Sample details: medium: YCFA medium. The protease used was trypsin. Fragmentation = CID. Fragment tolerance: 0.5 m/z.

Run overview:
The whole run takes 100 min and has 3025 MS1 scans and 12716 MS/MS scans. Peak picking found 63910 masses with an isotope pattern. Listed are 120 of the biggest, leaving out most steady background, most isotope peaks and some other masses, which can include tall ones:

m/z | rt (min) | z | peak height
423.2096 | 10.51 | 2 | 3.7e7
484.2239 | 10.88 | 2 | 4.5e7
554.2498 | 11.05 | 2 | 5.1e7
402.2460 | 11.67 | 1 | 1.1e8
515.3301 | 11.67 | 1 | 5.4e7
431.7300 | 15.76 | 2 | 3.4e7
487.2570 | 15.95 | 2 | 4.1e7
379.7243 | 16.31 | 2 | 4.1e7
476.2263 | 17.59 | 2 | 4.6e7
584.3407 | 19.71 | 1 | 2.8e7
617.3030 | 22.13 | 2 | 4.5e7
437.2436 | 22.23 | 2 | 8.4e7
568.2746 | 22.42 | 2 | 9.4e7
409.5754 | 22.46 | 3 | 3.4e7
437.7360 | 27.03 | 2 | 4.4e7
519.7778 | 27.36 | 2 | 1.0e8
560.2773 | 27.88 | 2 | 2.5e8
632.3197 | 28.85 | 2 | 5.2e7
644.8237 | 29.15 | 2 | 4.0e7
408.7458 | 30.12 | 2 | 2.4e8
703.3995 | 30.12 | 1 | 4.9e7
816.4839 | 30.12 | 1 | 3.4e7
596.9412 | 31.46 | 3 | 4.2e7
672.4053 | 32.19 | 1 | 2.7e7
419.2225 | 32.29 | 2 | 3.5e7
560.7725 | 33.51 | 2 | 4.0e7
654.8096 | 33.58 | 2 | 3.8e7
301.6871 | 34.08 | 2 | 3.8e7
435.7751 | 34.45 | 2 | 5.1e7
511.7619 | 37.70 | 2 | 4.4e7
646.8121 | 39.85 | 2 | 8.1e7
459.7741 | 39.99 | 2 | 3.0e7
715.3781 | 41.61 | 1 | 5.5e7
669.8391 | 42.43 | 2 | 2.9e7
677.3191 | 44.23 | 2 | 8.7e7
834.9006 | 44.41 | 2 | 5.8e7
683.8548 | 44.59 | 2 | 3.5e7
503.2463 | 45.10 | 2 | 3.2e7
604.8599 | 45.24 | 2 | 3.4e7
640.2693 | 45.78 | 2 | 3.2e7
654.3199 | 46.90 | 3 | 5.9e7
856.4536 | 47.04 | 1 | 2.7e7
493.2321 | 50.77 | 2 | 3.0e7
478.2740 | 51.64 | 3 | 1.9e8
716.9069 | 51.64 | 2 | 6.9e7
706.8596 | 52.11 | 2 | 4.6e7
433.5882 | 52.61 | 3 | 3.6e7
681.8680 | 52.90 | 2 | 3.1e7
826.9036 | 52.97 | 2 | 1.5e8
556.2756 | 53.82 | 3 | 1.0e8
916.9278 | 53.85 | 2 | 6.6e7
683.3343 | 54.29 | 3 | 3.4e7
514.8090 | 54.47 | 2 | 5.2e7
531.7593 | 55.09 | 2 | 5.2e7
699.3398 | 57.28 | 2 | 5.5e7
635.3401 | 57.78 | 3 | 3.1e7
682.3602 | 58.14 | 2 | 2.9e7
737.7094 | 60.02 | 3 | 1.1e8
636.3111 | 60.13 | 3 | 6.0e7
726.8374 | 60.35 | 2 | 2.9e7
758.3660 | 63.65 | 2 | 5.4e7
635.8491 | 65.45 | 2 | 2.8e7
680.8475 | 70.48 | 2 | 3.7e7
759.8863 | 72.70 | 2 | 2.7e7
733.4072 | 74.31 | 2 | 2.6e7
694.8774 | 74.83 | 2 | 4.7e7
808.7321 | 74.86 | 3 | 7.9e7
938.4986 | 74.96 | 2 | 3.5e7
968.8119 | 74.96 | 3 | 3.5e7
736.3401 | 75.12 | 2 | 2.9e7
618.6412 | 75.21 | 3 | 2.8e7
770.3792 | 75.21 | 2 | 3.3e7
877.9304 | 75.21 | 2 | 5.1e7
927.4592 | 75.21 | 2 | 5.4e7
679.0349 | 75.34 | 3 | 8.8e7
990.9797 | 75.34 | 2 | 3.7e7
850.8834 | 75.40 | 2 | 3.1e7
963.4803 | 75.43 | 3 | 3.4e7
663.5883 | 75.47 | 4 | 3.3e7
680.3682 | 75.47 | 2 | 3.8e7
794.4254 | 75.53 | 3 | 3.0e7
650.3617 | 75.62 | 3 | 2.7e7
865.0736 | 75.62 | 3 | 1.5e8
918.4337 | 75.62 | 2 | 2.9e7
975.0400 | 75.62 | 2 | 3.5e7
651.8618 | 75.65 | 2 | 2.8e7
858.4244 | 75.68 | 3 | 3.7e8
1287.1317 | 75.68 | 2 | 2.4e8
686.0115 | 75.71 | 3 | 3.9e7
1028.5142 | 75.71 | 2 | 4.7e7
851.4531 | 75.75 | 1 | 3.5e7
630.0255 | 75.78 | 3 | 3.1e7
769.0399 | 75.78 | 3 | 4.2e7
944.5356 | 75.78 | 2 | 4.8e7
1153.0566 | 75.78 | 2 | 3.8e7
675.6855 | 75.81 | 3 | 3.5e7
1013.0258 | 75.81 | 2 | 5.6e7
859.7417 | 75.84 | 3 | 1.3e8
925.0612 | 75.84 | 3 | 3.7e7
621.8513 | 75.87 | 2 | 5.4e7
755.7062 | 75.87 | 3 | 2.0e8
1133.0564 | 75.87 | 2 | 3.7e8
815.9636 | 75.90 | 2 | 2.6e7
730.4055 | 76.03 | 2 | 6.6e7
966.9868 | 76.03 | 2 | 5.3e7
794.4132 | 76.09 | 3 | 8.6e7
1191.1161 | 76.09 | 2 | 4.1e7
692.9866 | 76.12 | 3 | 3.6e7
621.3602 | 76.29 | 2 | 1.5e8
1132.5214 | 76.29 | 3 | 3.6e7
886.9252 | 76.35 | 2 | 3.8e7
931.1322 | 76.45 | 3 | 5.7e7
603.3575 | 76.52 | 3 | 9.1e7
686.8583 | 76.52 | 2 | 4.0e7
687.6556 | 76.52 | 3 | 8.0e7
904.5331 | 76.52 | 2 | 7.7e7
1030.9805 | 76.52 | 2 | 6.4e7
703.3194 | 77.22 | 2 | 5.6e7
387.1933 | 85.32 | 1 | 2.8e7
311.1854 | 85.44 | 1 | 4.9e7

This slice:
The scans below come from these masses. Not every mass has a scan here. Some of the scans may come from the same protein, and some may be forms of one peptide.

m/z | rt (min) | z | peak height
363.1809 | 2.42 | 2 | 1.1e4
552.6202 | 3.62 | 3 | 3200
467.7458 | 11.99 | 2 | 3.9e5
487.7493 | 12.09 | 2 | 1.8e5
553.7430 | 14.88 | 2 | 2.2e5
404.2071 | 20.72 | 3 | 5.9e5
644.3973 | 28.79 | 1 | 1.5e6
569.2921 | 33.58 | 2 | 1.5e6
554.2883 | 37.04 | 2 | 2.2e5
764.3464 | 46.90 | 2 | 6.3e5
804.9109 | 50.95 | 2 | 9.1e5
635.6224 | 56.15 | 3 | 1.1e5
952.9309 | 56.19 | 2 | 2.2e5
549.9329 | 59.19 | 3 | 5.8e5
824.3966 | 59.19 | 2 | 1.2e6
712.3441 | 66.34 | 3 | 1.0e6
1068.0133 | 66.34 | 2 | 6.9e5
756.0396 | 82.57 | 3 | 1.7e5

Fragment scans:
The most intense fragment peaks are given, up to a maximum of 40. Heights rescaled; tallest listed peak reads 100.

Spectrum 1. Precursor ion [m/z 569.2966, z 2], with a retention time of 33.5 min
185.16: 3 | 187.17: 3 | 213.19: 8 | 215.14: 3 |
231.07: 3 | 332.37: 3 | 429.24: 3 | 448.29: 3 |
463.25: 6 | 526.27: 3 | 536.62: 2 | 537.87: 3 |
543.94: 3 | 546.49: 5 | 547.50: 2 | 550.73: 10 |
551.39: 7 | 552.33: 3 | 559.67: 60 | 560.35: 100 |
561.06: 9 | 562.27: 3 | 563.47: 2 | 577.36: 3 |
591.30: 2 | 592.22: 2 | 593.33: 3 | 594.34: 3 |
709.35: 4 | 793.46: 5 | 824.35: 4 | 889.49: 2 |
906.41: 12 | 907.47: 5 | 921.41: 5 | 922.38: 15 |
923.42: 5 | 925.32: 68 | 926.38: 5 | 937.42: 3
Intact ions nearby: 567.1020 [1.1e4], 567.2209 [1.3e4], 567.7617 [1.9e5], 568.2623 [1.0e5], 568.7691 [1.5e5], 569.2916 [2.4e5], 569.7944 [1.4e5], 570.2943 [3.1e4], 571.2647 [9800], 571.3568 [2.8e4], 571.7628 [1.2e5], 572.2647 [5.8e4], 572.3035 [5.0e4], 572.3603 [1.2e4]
Rank 1: IVTDYDVNAK (prob. 0.90)
From: Zinc-ribbon domain-containing protein (SAMN02745229_03601, A0A1M6DWX7, Butyrivibrio fibrisolvens)
Matched peaks: [(560.35, "p-H2O++"), (925.32, "y_8+"), (561.06, "p-NH3++"), (213.19, "b_2+"), (463.25, "y_8++"), (926.38, "y_8+ M+1"), (824.35, "y_7+"), (709.35, "y_6+"), (185.16, "a_2+"), (429.24, "b_4+"), (592.22, "b_5+")]

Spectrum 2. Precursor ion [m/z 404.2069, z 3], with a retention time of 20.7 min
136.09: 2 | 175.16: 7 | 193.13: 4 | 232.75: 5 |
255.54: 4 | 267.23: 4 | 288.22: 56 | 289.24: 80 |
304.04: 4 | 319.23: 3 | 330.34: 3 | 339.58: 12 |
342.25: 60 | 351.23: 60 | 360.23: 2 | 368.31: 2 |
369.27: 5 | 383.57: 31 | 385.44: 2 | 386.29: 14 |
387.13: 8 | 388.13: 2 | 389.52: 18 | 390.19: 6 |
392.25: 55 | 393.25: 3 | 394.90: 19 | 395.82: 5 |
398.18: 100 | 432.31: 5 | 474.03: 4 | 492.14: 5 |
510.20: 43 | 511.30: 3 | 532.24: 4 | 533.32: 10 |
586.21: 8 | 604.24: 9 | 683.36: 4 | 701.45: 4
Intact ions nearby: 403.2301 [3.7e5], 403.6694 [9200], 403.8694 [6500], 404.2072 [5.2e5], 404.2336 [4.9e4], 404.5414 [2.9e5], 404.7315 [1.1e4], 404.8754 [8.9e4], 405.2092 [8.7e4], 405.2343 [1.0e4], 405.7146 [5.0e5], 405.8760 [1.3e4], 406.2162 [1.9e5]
Rank 1: MFASGLAFNPR (prob. 0.40)
From: Uncharacterized protein (EUBHAL_01218, C0EUY0, Anaerobutyricum hallii), if the peptide is right
Matched peaks: [(398.18, "p-H2O+++"), (386.29, "y_3+"), (339.58, "b_7++"), (533.32, "y_4+"), (604.24, "y_5+"), (175.16, "y_1+"), (369.27, "y_3-NH3+"), (267.23, "y_4++"), (368.31, "y_3-H2O+")]

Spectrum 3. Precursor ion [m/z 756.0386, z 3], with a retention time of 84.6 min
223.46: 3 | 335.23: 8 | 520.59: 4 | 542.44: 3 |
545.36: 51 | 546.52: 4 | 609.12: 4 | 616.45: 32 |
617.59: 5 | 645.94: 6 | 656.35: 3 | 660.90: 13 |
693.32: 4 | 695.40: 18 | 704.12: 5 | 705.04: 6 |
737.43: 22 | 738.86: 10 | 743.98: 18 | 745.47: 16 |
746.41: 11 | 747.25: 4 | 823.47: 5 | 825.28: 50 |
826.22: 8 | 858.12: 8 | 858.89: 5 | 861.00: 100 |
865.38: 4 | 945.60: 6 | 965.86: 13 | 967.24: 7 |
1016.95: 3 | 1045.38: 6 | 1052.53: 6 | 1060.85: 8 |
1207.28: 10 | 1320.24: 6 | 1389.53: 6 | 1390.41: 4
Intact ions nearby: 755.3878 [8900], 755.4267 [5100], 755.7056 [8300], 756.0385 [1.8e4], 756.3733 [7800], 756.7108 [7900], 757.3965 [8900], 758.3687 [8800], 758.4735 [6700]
Rank 1: unassigned

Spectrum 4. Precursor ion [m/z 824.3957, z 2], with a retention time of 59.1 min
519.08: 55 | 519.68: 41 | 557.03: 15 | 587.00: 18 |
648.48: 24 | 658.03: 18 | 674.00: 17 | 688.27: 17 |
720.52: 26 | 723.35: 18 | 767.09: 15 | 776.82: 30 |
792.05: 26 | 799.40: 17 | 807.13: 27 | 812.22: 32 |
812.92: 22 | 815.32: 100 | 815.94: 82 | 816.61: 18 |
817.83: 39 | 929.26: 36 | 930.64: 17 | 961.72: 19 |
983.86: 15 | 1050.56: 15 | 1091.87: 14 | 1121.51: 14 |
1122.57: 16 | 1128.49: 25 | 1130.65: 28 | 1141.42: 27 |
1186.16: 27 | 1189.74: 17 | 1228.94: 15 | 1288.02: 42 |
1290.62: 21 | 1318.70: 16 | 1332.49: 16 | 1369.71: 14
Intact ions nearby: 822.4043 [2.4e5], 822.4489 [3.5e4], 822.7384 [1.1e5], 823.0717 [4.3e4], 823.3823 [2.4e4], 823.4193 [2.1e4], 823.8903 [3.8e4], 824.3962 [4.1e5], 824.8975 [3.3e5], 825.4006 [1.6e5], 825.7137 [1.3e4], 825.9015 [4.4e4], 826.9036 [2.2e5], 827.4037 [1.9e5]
Rank 1: NSDADALELAEGTVSR (prob. 0.98)
From: Zinc-ribbon domain-containing protein (SAMN02745229_03601, A0A1M6DWX7, Butyrivibrio fibrisolvens)
Matched peaks: [(815.32, "p-H2O++"), (519.08, "y_5+"), (648.48, "y_6+"), (961.72, "y_9+"), (816.61, "b_8+"), (799.40, "b_8-NH3+"), (1369.71, "b_14-NH3+")]

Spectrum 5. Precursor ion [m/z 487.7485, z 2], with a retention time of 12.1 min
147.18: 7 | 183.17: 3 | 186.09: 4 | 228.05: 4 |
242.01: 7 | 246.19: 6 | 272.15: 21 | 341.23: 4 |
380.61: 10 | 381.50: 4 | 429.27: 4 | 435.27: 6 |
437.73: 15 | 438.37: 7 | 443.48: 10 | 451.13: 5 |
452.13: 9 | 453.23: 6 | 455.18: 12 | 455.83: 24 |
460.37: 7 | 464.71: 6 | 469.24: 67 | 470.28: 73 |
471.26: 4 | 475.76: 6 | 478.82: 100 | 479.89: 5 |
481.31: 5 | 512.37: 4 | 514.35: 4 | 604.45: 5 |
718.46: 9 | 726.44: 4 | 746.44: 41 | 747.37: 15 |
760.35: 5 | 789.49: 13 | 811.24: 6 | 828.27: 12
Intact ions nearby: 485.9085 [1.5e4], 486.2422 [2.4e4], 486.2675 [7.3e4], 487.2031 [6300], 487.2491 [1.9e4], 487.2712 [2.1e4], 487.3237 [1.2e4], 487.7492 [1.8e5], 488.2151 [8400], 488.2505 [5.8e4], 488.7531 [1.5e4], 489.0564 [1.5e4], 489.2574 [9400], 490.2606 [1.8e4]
Rank 1: no peptide assigned

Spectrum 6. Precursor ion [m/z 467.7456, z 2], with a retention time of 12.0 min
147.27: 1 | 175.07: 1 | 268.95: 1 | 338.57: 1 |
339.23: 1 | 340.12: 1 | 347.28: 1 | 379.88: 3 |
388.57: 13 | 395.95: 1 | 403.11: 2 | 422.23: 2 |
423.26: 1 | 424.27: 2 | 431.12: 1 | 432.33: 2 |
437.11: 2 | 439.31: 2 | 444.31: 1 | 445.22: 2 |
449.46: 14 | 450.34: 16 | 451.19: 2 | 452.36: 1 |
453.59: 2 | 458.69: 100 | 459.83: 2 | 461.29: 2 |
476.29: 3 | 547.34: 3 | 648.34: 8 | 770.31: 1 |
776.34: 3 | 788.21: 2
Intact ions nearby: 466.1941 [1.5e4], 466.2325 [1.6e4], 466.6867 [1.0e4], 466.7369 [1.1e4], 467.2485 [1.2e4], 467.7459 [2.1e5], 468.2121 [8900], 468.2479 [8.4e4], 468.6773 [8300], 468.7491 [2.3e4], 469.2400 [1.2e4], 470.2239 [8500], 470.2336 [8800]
Rank 1: ASQTAESIK (prob. 0.99)
From: DUF4342 domain-containing protein (SAMN02745229_00656, A0A1M5TXR4, Butyrivibrio fibrisolvens)
Matched peaks: [(458.69, "p-H2O++"), (388.57, "y_7++"), (648.34, "y_6+"), (547.34, "y_5+"), (379.88, "y_7-H2O++"), (476.29, "y_4+"), (776.34, "y_7+"), (432.33, "y_8++"), (347.28, "y_3+")]

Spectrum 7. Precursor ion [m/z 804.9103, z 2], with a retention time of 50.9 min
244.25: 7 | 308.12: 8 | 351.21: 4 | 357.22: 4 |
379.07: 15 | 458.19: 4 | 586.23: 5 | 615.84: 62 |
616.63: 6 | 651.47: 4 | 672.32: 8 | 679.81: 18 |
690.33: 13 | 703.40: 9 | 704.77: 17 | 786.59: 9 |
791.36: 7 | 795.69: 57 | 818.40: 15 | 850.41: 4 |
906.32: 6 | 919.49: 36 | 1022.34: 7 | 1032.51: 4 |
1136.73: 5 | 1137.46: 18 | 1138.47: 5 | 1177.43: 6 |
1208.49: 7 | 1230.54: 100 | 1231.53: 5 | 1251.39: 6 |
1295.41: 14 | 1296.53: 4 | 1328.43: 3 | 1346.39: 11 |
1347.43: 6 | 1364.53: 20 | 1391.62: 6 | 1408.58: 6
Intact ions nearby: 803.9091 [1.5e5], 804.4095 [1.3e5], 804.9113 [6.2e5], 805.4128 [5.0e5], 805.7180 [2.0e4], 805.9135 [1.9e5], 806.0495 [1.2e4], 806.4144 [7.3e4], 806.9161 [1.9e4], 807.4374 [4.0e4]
Rank 1: unassigned

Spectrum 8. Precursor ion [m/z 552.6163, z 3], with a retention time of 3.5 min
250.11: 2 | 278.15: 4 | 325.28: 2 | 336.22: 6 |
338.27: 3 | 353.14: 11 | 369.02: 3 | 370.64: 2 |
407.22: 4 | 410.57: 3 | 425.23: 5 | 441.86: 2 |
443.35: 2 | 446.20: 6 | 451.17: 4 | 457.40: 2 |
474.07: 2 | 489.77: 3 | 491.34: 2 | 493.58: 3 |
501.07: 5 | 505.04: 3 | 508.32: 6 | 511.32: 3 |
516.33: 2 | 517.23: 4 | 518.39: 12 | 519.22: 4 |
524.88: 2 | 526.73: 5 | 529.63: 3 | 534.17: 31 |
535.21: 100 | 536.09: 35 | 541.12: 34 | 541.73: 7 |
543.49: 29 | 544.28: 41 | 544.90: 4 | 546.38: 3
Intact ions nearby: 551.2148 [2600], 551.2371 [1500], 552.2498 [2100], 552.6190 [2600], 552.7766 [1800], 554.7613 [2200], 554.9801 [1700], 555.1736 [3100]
Rank 1: no reliable match

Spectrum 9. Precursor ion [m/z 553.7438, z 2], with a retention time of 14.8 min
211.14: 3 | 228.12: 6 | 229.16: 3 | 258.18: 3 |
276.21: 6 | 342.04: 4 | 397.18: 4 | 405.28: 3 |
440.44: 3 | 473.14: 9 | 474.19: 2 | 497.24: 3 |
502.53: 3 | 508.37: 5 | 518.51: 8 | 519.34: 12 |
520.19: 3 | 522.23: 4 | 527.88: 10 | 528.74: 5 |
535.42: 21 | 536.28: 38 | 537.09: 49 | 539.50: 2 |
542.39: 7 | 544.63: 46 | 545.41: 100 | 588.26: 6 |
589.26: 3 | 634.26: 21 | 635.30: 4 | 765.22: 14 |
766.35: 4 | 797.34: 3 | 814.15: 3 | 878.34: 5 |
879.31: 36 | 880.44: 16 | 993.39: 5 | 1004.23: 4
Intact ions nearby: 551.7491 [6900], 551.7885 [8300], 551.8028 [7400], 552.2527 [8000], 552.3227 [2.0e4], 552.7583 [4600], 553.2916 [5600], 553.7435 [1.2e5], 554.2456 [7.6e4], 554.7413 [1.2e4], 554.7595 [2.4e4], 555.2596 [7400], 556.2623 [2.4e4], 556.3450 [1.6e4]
Rank 1: LNNMDNEEK (prob. 0.99)
From: Repeat domain-containing protein (SAMN02745229_01142, A0A1M5WS57, Butyrivibrio fibrisolvens)
Matched peaks: [(544.63, "p-H2O++"), (879.31, "y_7+"), (634.26, "y_5+"), (880.44, "y_7+ M+1"), (765.22, "y_6+"), (519.34, "y_4+"), (473.14, "b_4+"), (276.21, "y_2+"), (228.12, "b_2+"), (588.26, "b_5+"), (993.39, "y_8+"), (766.35, "y_6+ M+1"), (635.30, "y_5+ M+1"), (342.04, "b_3+"), (589.26, "b_5+ M+1"), (211.14, "b_2-NH3+"), (497.24, "y_8++"), (520.19, "y_4+ M+1"), (405.28, "y_3+"), (258.18, "y_2-H2O+"), (474.19, "b_4+ M+1")]

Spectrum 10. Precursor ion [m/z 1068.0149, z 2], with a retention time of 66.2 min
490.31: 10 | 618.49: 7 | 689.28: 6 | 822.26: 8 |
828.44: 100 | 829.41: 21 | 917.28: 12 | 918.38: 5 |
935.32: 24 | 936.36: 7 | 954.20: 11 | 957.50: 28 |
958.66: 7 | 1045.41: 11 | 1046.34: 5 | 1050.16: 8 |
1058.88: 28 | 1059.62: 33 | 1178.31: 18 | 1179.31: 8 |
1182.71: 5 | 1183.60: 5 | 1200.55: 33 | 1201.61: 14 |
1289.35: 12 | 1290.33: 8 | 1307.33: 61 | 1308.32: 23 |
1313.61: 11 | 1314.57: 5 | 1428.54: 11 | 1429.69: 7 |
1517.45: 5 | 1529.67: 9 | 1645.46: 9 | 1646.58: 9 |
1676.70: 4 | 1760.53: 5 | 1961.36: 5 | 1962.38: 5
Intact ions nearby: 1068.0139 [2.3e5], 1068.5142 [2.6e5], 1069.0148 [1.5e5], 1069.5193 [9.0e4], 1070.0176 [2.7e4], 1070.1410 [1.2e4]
Rank 1: VETEFTDIQDEPLQDSLR (prob. 0.99)
From: Zinc-ribbon domain-containing protein (SAMN02745229_03601, A0A1M6DWX7, Butyrivibrio fibrisolvens)
Matched peaks: [(828.44, "y_7+"), (1307.33, "b_11+"), (1200.55, "y_10+"), (1058.88, "p-H2O++"), (957.50, "y_8+"), (935.32, "b_8+"), (1308.32, "b_11+ M+1"), (829.41, "y_7+ M+1"), (1178.31, "b_10+"), (1201.61, "y_10+ M+1"), (1289.35, "b_11-H2O+"), (917.28, "b_8-H2O+"), (954.20, "y_16++"), (1313.61, "y_11+"), (1428.54, "y_12+"), (1045.41, "b_9-H2O+"), (490.31, "y_4+"), (1645.46, "b_14+"), (1646.58, "b_14+ M+1"), (1529.67, "y_13+"), (1179.31, "b_10+ M+1"), (822.26, "b_7+"), (936.36, "b_8+ M+1"), (958.66, "y_8+ M+1"), (1429.69, "y_12+ M+1"), (618.49, "y_5+"), (689.28, "b_6-H2O+"), (1182.71, "y_10-H2O+"), (1760.53, "b_15+"), (918.38, "b_8-H2O+ M+1"), (1314.57, "y_11+ M+1"), (1517.45, "b_13+"), (1676.70, "y_14+")]

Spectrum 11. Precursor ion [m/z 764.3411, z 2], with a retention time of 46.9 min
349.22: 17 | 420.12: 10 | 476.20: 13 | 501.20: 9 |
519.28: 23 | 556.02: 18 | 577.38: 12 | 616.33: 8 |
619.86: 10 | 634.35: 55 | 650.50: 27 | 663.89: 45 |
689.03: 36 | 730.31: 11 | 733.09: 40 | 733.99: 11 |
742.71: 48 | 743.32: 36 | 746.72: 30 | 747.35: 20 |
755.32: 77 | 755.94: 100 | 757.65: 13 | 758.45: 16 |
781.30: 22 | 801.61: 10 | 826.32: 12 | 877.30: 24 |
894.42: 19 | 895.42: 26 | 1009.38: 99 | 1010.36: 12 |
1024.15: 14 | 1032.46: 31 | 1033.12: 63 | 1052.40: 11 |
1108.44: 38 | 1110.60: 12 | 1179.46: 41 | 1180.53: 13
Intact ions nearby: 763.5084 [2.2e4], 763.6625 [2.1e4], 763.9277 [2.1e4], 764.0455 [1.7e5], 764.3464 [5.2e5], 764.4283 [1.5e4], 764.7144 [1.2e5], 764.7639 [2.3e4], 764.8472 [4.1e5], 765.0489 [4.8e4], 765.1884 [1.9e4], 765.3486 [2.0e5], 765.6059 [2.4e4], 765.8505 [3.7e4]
Rank 1: NSFAVNNFGTDADR (prob. 0.90)
From: Repeat domain-containing protein (SAMN02745229_01142, A0A1M5WS57, Butyrivibrio fibrisolvens)
Matched peaks: [(1009.38, "y_9+"), (755.32, "p-H2O++"), (634.35, "y_6+"), (663.89, "y_12++"), (1179.46, "y_11+"), (1108.44, "y_10+"), (895.42, "y_8+"), (877.30, "b_8-NH3+ or y_8-H2O+"), (519.28, "b_5+"), (781.30, "y_7+"), (747.35, "b_7+"), (894.42, "b_8+"), (349.22, "b_3+"), (476.20, "y_4+"), (1180.53, "y_11+ M+1"), (1010.36, "y_9+ M+1"), (577.38, "y_5+"), (730.31, "b_7-NH3+"), (1052.40, "b_10+"), (420.12, "b_4+"), (501.20, "b_5-H2O+"), (616.33, "b_6-NH3+")]

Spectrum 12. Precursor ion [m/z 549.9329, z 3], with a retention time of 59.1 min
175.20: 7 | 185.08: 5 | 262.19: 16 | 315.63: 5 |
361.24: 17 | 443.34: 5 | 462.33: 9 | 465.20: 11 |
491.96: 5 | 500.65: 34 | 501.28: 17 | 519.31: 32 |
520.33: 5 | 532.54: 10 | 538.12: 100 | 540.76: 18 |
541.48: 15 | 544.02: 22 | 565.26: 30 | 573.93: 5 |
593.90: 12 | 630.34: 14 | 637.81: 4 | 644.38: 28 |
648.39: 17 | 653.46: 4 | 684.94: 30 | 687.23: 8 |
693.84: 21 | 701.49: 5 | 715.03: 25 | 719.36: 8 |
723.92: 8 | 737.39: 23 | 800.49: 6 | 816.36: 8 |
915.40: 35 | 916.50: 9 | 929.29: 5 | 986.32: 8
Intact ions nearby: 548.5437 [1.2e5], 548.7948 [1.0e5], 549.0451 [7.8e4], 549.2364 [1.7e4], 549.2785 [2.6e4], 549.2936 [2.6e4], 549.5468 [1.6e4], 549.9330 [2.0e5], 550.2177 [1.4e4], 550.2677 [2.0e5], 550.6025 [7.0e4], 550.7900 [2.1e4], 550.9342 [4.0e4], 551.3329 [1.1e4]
Same neutral mass as scan 4, at another charge and at about the same time. Recurring here: scan 4's b_8+, y_5+ and y_6+.
Rank 1: NSDADALELAEGTVSR (prob. 0.99)
From: Zinc-ribbon domain-containing protein (SAMN02745229_03601, A0A1M6DWX7, Butyrivibrio fibrisolvens)
Matched peaks: [(538.12, "y_10++"), (500.65, "b_10++"), (519.31, "y_5+"), (684.94, "b_14-H2O++"), (565.26, "b_11++"), (644.38, "b_13++"), (715.03, "y_14-H2O++"), (737.39, "b_15++"), (544.02, "p-H2O+++"), (693.84, "b_14++"), (648.39, "y_6+"), (361.24, "y_3+"), (262.19, "y_2+"), (630.34, "y_6-H2O+"), (593.90, "b_12++"), (465.20, "b_9++"), (462.33, "y_4+"), (687.23, "b_7+"), (719.36, "y_7+"), (723.92, "y_14++"), (816.36, "b_8+"), (175.20, "y_1+"), (929.29, "b_9+"), (520.33, "y_5+ M+1"), (185.08, "b_2-NH3+"), (701.49, "y_7-H2O+"), (491.96, "b_10-H2O++")]

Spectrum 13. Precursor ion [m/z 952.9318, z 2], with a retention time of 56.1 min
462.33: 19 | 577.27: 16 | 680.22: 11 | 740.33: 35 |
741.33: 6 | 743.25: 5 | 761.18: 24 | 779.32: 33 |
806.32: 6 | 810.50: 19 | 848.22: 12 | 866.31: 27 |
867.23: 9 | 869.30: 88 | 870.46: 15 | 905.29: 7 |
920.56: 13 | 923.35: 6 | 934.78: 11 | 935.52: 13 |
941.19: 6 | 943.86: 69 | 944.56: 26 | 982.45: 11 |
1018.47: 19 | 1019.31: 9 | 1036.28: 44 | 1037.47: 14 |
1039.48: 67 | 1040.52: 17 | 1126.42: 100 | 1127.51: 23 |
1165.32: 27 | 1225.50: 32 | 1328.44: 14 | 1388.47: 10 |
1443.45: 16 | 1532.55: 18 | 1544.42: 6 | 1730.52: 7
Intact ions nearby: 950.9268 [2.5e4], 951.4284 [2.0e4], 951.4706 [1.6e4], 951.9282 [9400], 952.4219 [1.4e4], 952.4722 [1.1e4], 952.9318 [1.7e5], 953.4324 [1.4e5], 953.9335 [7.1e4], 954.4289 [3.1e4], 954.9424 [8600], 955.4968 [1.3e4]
Rank 1: GDISGSYVSGIEYDTGER (prob. 0.99)
From: Zinc-ribbon domain-containing protein (SAMN02745229_03601, A0A1M6DWX7, Butyrivibrio fibrisolvens)
Matched peaks: [(1126.42, "y_10+"), (869.30, "y_7+"), (943.86, "p-H2O++"), (1039.48, "y_9+"), (1036.28, "b_11+"), (740.33, "y_6+"), (779.32, "b_8+"), (1225.50, "y_11+"), (866.31, "b_9+"), (1165.32, "b_12+"), (761.18, "b_8-H2O+"), (1127.51, "y_10+ M+1"), (462.33, "y_4+"), (1018.47, "b_11-H2O+"), (810.50, "y_15++"), (1532.55, "y_14+"), (1040.52, "y_9+ M+1"), (577.27, "y_5+"), (1443.45, "b_14+"), (870.46, "y_7+ M+1"), (1328.44, "b_13+"), (1037.47, "b_11+ M+1"), (848.22, "b_9-H2O+"), (680.22, "b_7+"), (982.45, "y_8+"), (1388.47, "y_12+"), (867.23, "b_9+ M+1"), (1019.31, "b_11-H2O+ M+1"), (905.29, "b_10-H2O+"), (1730.52, "b_17+"), (741.33, "y_6+ M+1"), (923.35, "b_10+"), (1544.42, "b_15+")]

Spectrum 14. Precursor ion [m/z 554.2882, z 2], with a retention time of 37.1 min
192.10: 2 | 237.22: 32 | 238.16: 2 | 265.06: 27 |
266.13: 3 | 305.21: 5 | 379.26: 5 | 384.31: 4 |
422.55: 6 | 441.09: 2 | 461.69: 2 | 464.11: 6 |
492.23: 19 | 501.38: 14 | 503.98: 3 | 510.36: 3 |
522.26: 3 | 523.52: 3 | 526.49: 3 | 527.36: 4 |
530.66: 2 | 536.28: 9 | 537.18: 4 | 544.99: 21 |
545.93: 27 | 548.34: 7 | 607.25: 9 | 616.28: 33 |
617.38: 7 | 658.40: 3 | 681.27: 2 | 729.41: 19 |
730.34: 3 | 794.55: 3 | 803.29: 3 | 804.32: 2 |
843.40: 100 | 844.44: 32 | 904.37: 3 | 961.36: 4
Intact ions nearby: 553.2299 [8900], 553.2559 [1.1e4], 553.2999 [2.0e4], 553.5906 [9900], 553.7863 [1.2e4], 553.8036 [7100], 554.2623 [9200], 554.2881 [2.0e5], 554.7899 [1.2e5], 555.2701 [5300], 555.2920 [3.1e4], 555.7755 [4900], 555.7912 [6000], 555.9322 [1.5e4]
Rank 1: TYNIDPVTGK (prob. 0.99)
From: DUF3298 domain-containing protein (SAMN02745229_00992, A0A1M5WCG1, Butyrivibrio fibrisolvens)
Matched peaks: [(843.40, "y_8+"), (616.28, "y_6+"), (237.22, "a_2+"), (844.44, "y_8+ M+1"), (265.06, "b_2+"), (544.99, "p-H2O++"), (492.23, "b_4+"), (729.41, "y_7+"), (501.38, "y_5+"), (607.25, "b_5+"), (617.38, "y_6+ M+1"), (379.26, "b_3+"), (305.21, "y_3+"), (961.36, "b_9+"), (730.34, "y_7+ M+1"), (803.29, "b_7+"), (904.37, "b_8+"), (804.32, "b_7+ M+1")]

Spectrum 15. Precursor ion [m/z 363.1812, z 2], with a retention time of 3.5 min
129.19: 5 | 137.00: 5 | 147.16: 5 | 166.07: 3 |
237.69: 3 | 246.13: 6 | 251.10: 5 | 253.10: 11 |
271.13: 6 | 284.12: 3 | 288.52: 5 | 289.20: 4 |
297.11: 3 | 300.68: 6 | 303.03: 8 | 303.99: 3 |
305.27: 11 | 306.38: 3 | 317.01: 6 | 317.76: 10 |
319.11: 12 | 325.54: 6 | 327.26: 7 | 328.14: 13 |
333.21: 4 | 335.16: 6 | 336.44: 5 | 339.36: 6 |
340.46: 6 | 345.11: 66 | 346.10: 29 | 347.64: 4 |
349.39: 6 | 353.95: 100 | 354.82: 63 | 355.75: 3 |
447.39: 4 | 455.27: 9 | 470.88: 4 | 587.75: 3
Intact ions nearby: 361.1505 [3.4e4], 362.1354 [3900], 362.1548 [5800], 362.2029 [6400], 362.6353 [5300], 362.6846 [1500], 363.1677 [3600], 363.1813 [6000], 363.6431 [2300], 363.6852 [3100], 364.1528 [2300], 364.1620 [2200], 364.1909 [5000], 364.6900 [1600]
Rank 1: no peptide assigned

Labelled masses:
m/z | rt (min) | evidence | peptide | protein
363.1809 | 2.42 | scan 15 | unknown | -
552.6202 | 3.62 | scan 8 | unknown | -
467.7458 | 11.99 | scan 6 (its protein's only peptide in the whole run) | ASQTAESIK | DUF4342 domain-containing protein (A0A1M5TXR4) (rests on one peptide)
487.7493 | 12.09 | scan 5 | unknown | -
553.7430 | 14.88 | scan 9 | LNNMDNEEK | Repeat domain-containing protein (A0A1M5WS57)
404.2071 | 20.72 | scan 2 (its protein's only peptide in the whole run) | MFASGLAFNPR (only a guess) | Uncharacterized protein (C0EUY0), if the peptide is right (rests on one peptide)
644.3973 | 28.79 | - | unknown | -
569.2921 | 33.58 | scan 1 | IVTDYDVNAK | Zinc-ribbon domain-containing protein (A0A1M6DWX7)
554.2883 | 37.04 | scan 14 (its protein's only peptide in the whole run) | TYNIDPVTGK | DUF3298 domain-containing protein (A0A1M5WCG1) (rests on one peptide)
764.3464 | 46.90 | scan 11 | NSFAVNNFGTDADR | Repeat domain-containing protein (A0A1M5WS57)
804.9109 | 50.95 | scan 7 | unknown | -
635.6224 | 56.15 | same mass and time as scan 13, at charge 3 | GDISGSYVSGIEYDTGER | Zinc-ribbon domain-containing protein (A0A1M6DWX7)
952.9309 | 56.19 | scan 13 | GDISGSYVSGIEYDTGER | Zinc-ribbon domain-containing protein (A0A1M6DWX7)
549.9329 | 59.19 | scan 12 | NSDADALELAEGTVSR | Zinc-ribbon domain-containing protein (A0A1M6DWX7)
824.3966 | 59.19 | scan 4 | NSDADALELAEGTVSR | Zinc-ribbon domain-containing protein (A0A1M6DWX7)
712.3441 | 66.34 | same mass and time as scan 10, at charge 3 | VETEFTDIQDEPLQDSLR | Zinc-ribbon domain-containing protein (A0A1M6DWX7)
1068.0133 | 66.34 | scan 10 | VETEFTDIQDEPLQDSLR | Zinc-ribbon domain-containing protein (A0A1M6DWX7)
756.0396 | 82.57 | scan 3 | unknown | -

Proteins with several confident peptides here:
- Scans 1, 4, 10, 12 and 13: 4 peptides of Zinc-ribbon domain-containing protein (SAMN02745229_03601, A0A1M6DWX7, Butyrivibrio fibrisolvens). These scans cover residues 263-288, 304-321 and 406-423 of its 648 residues.
- Scans 9 and 11: 2 peptides of Repeat domain-containing protein (SAMN02745229_01142, A0A1M5WS57, Butyrivibrio fibrisolvens). These scans cover residues 194-207 and 379-387 of its 556 residues.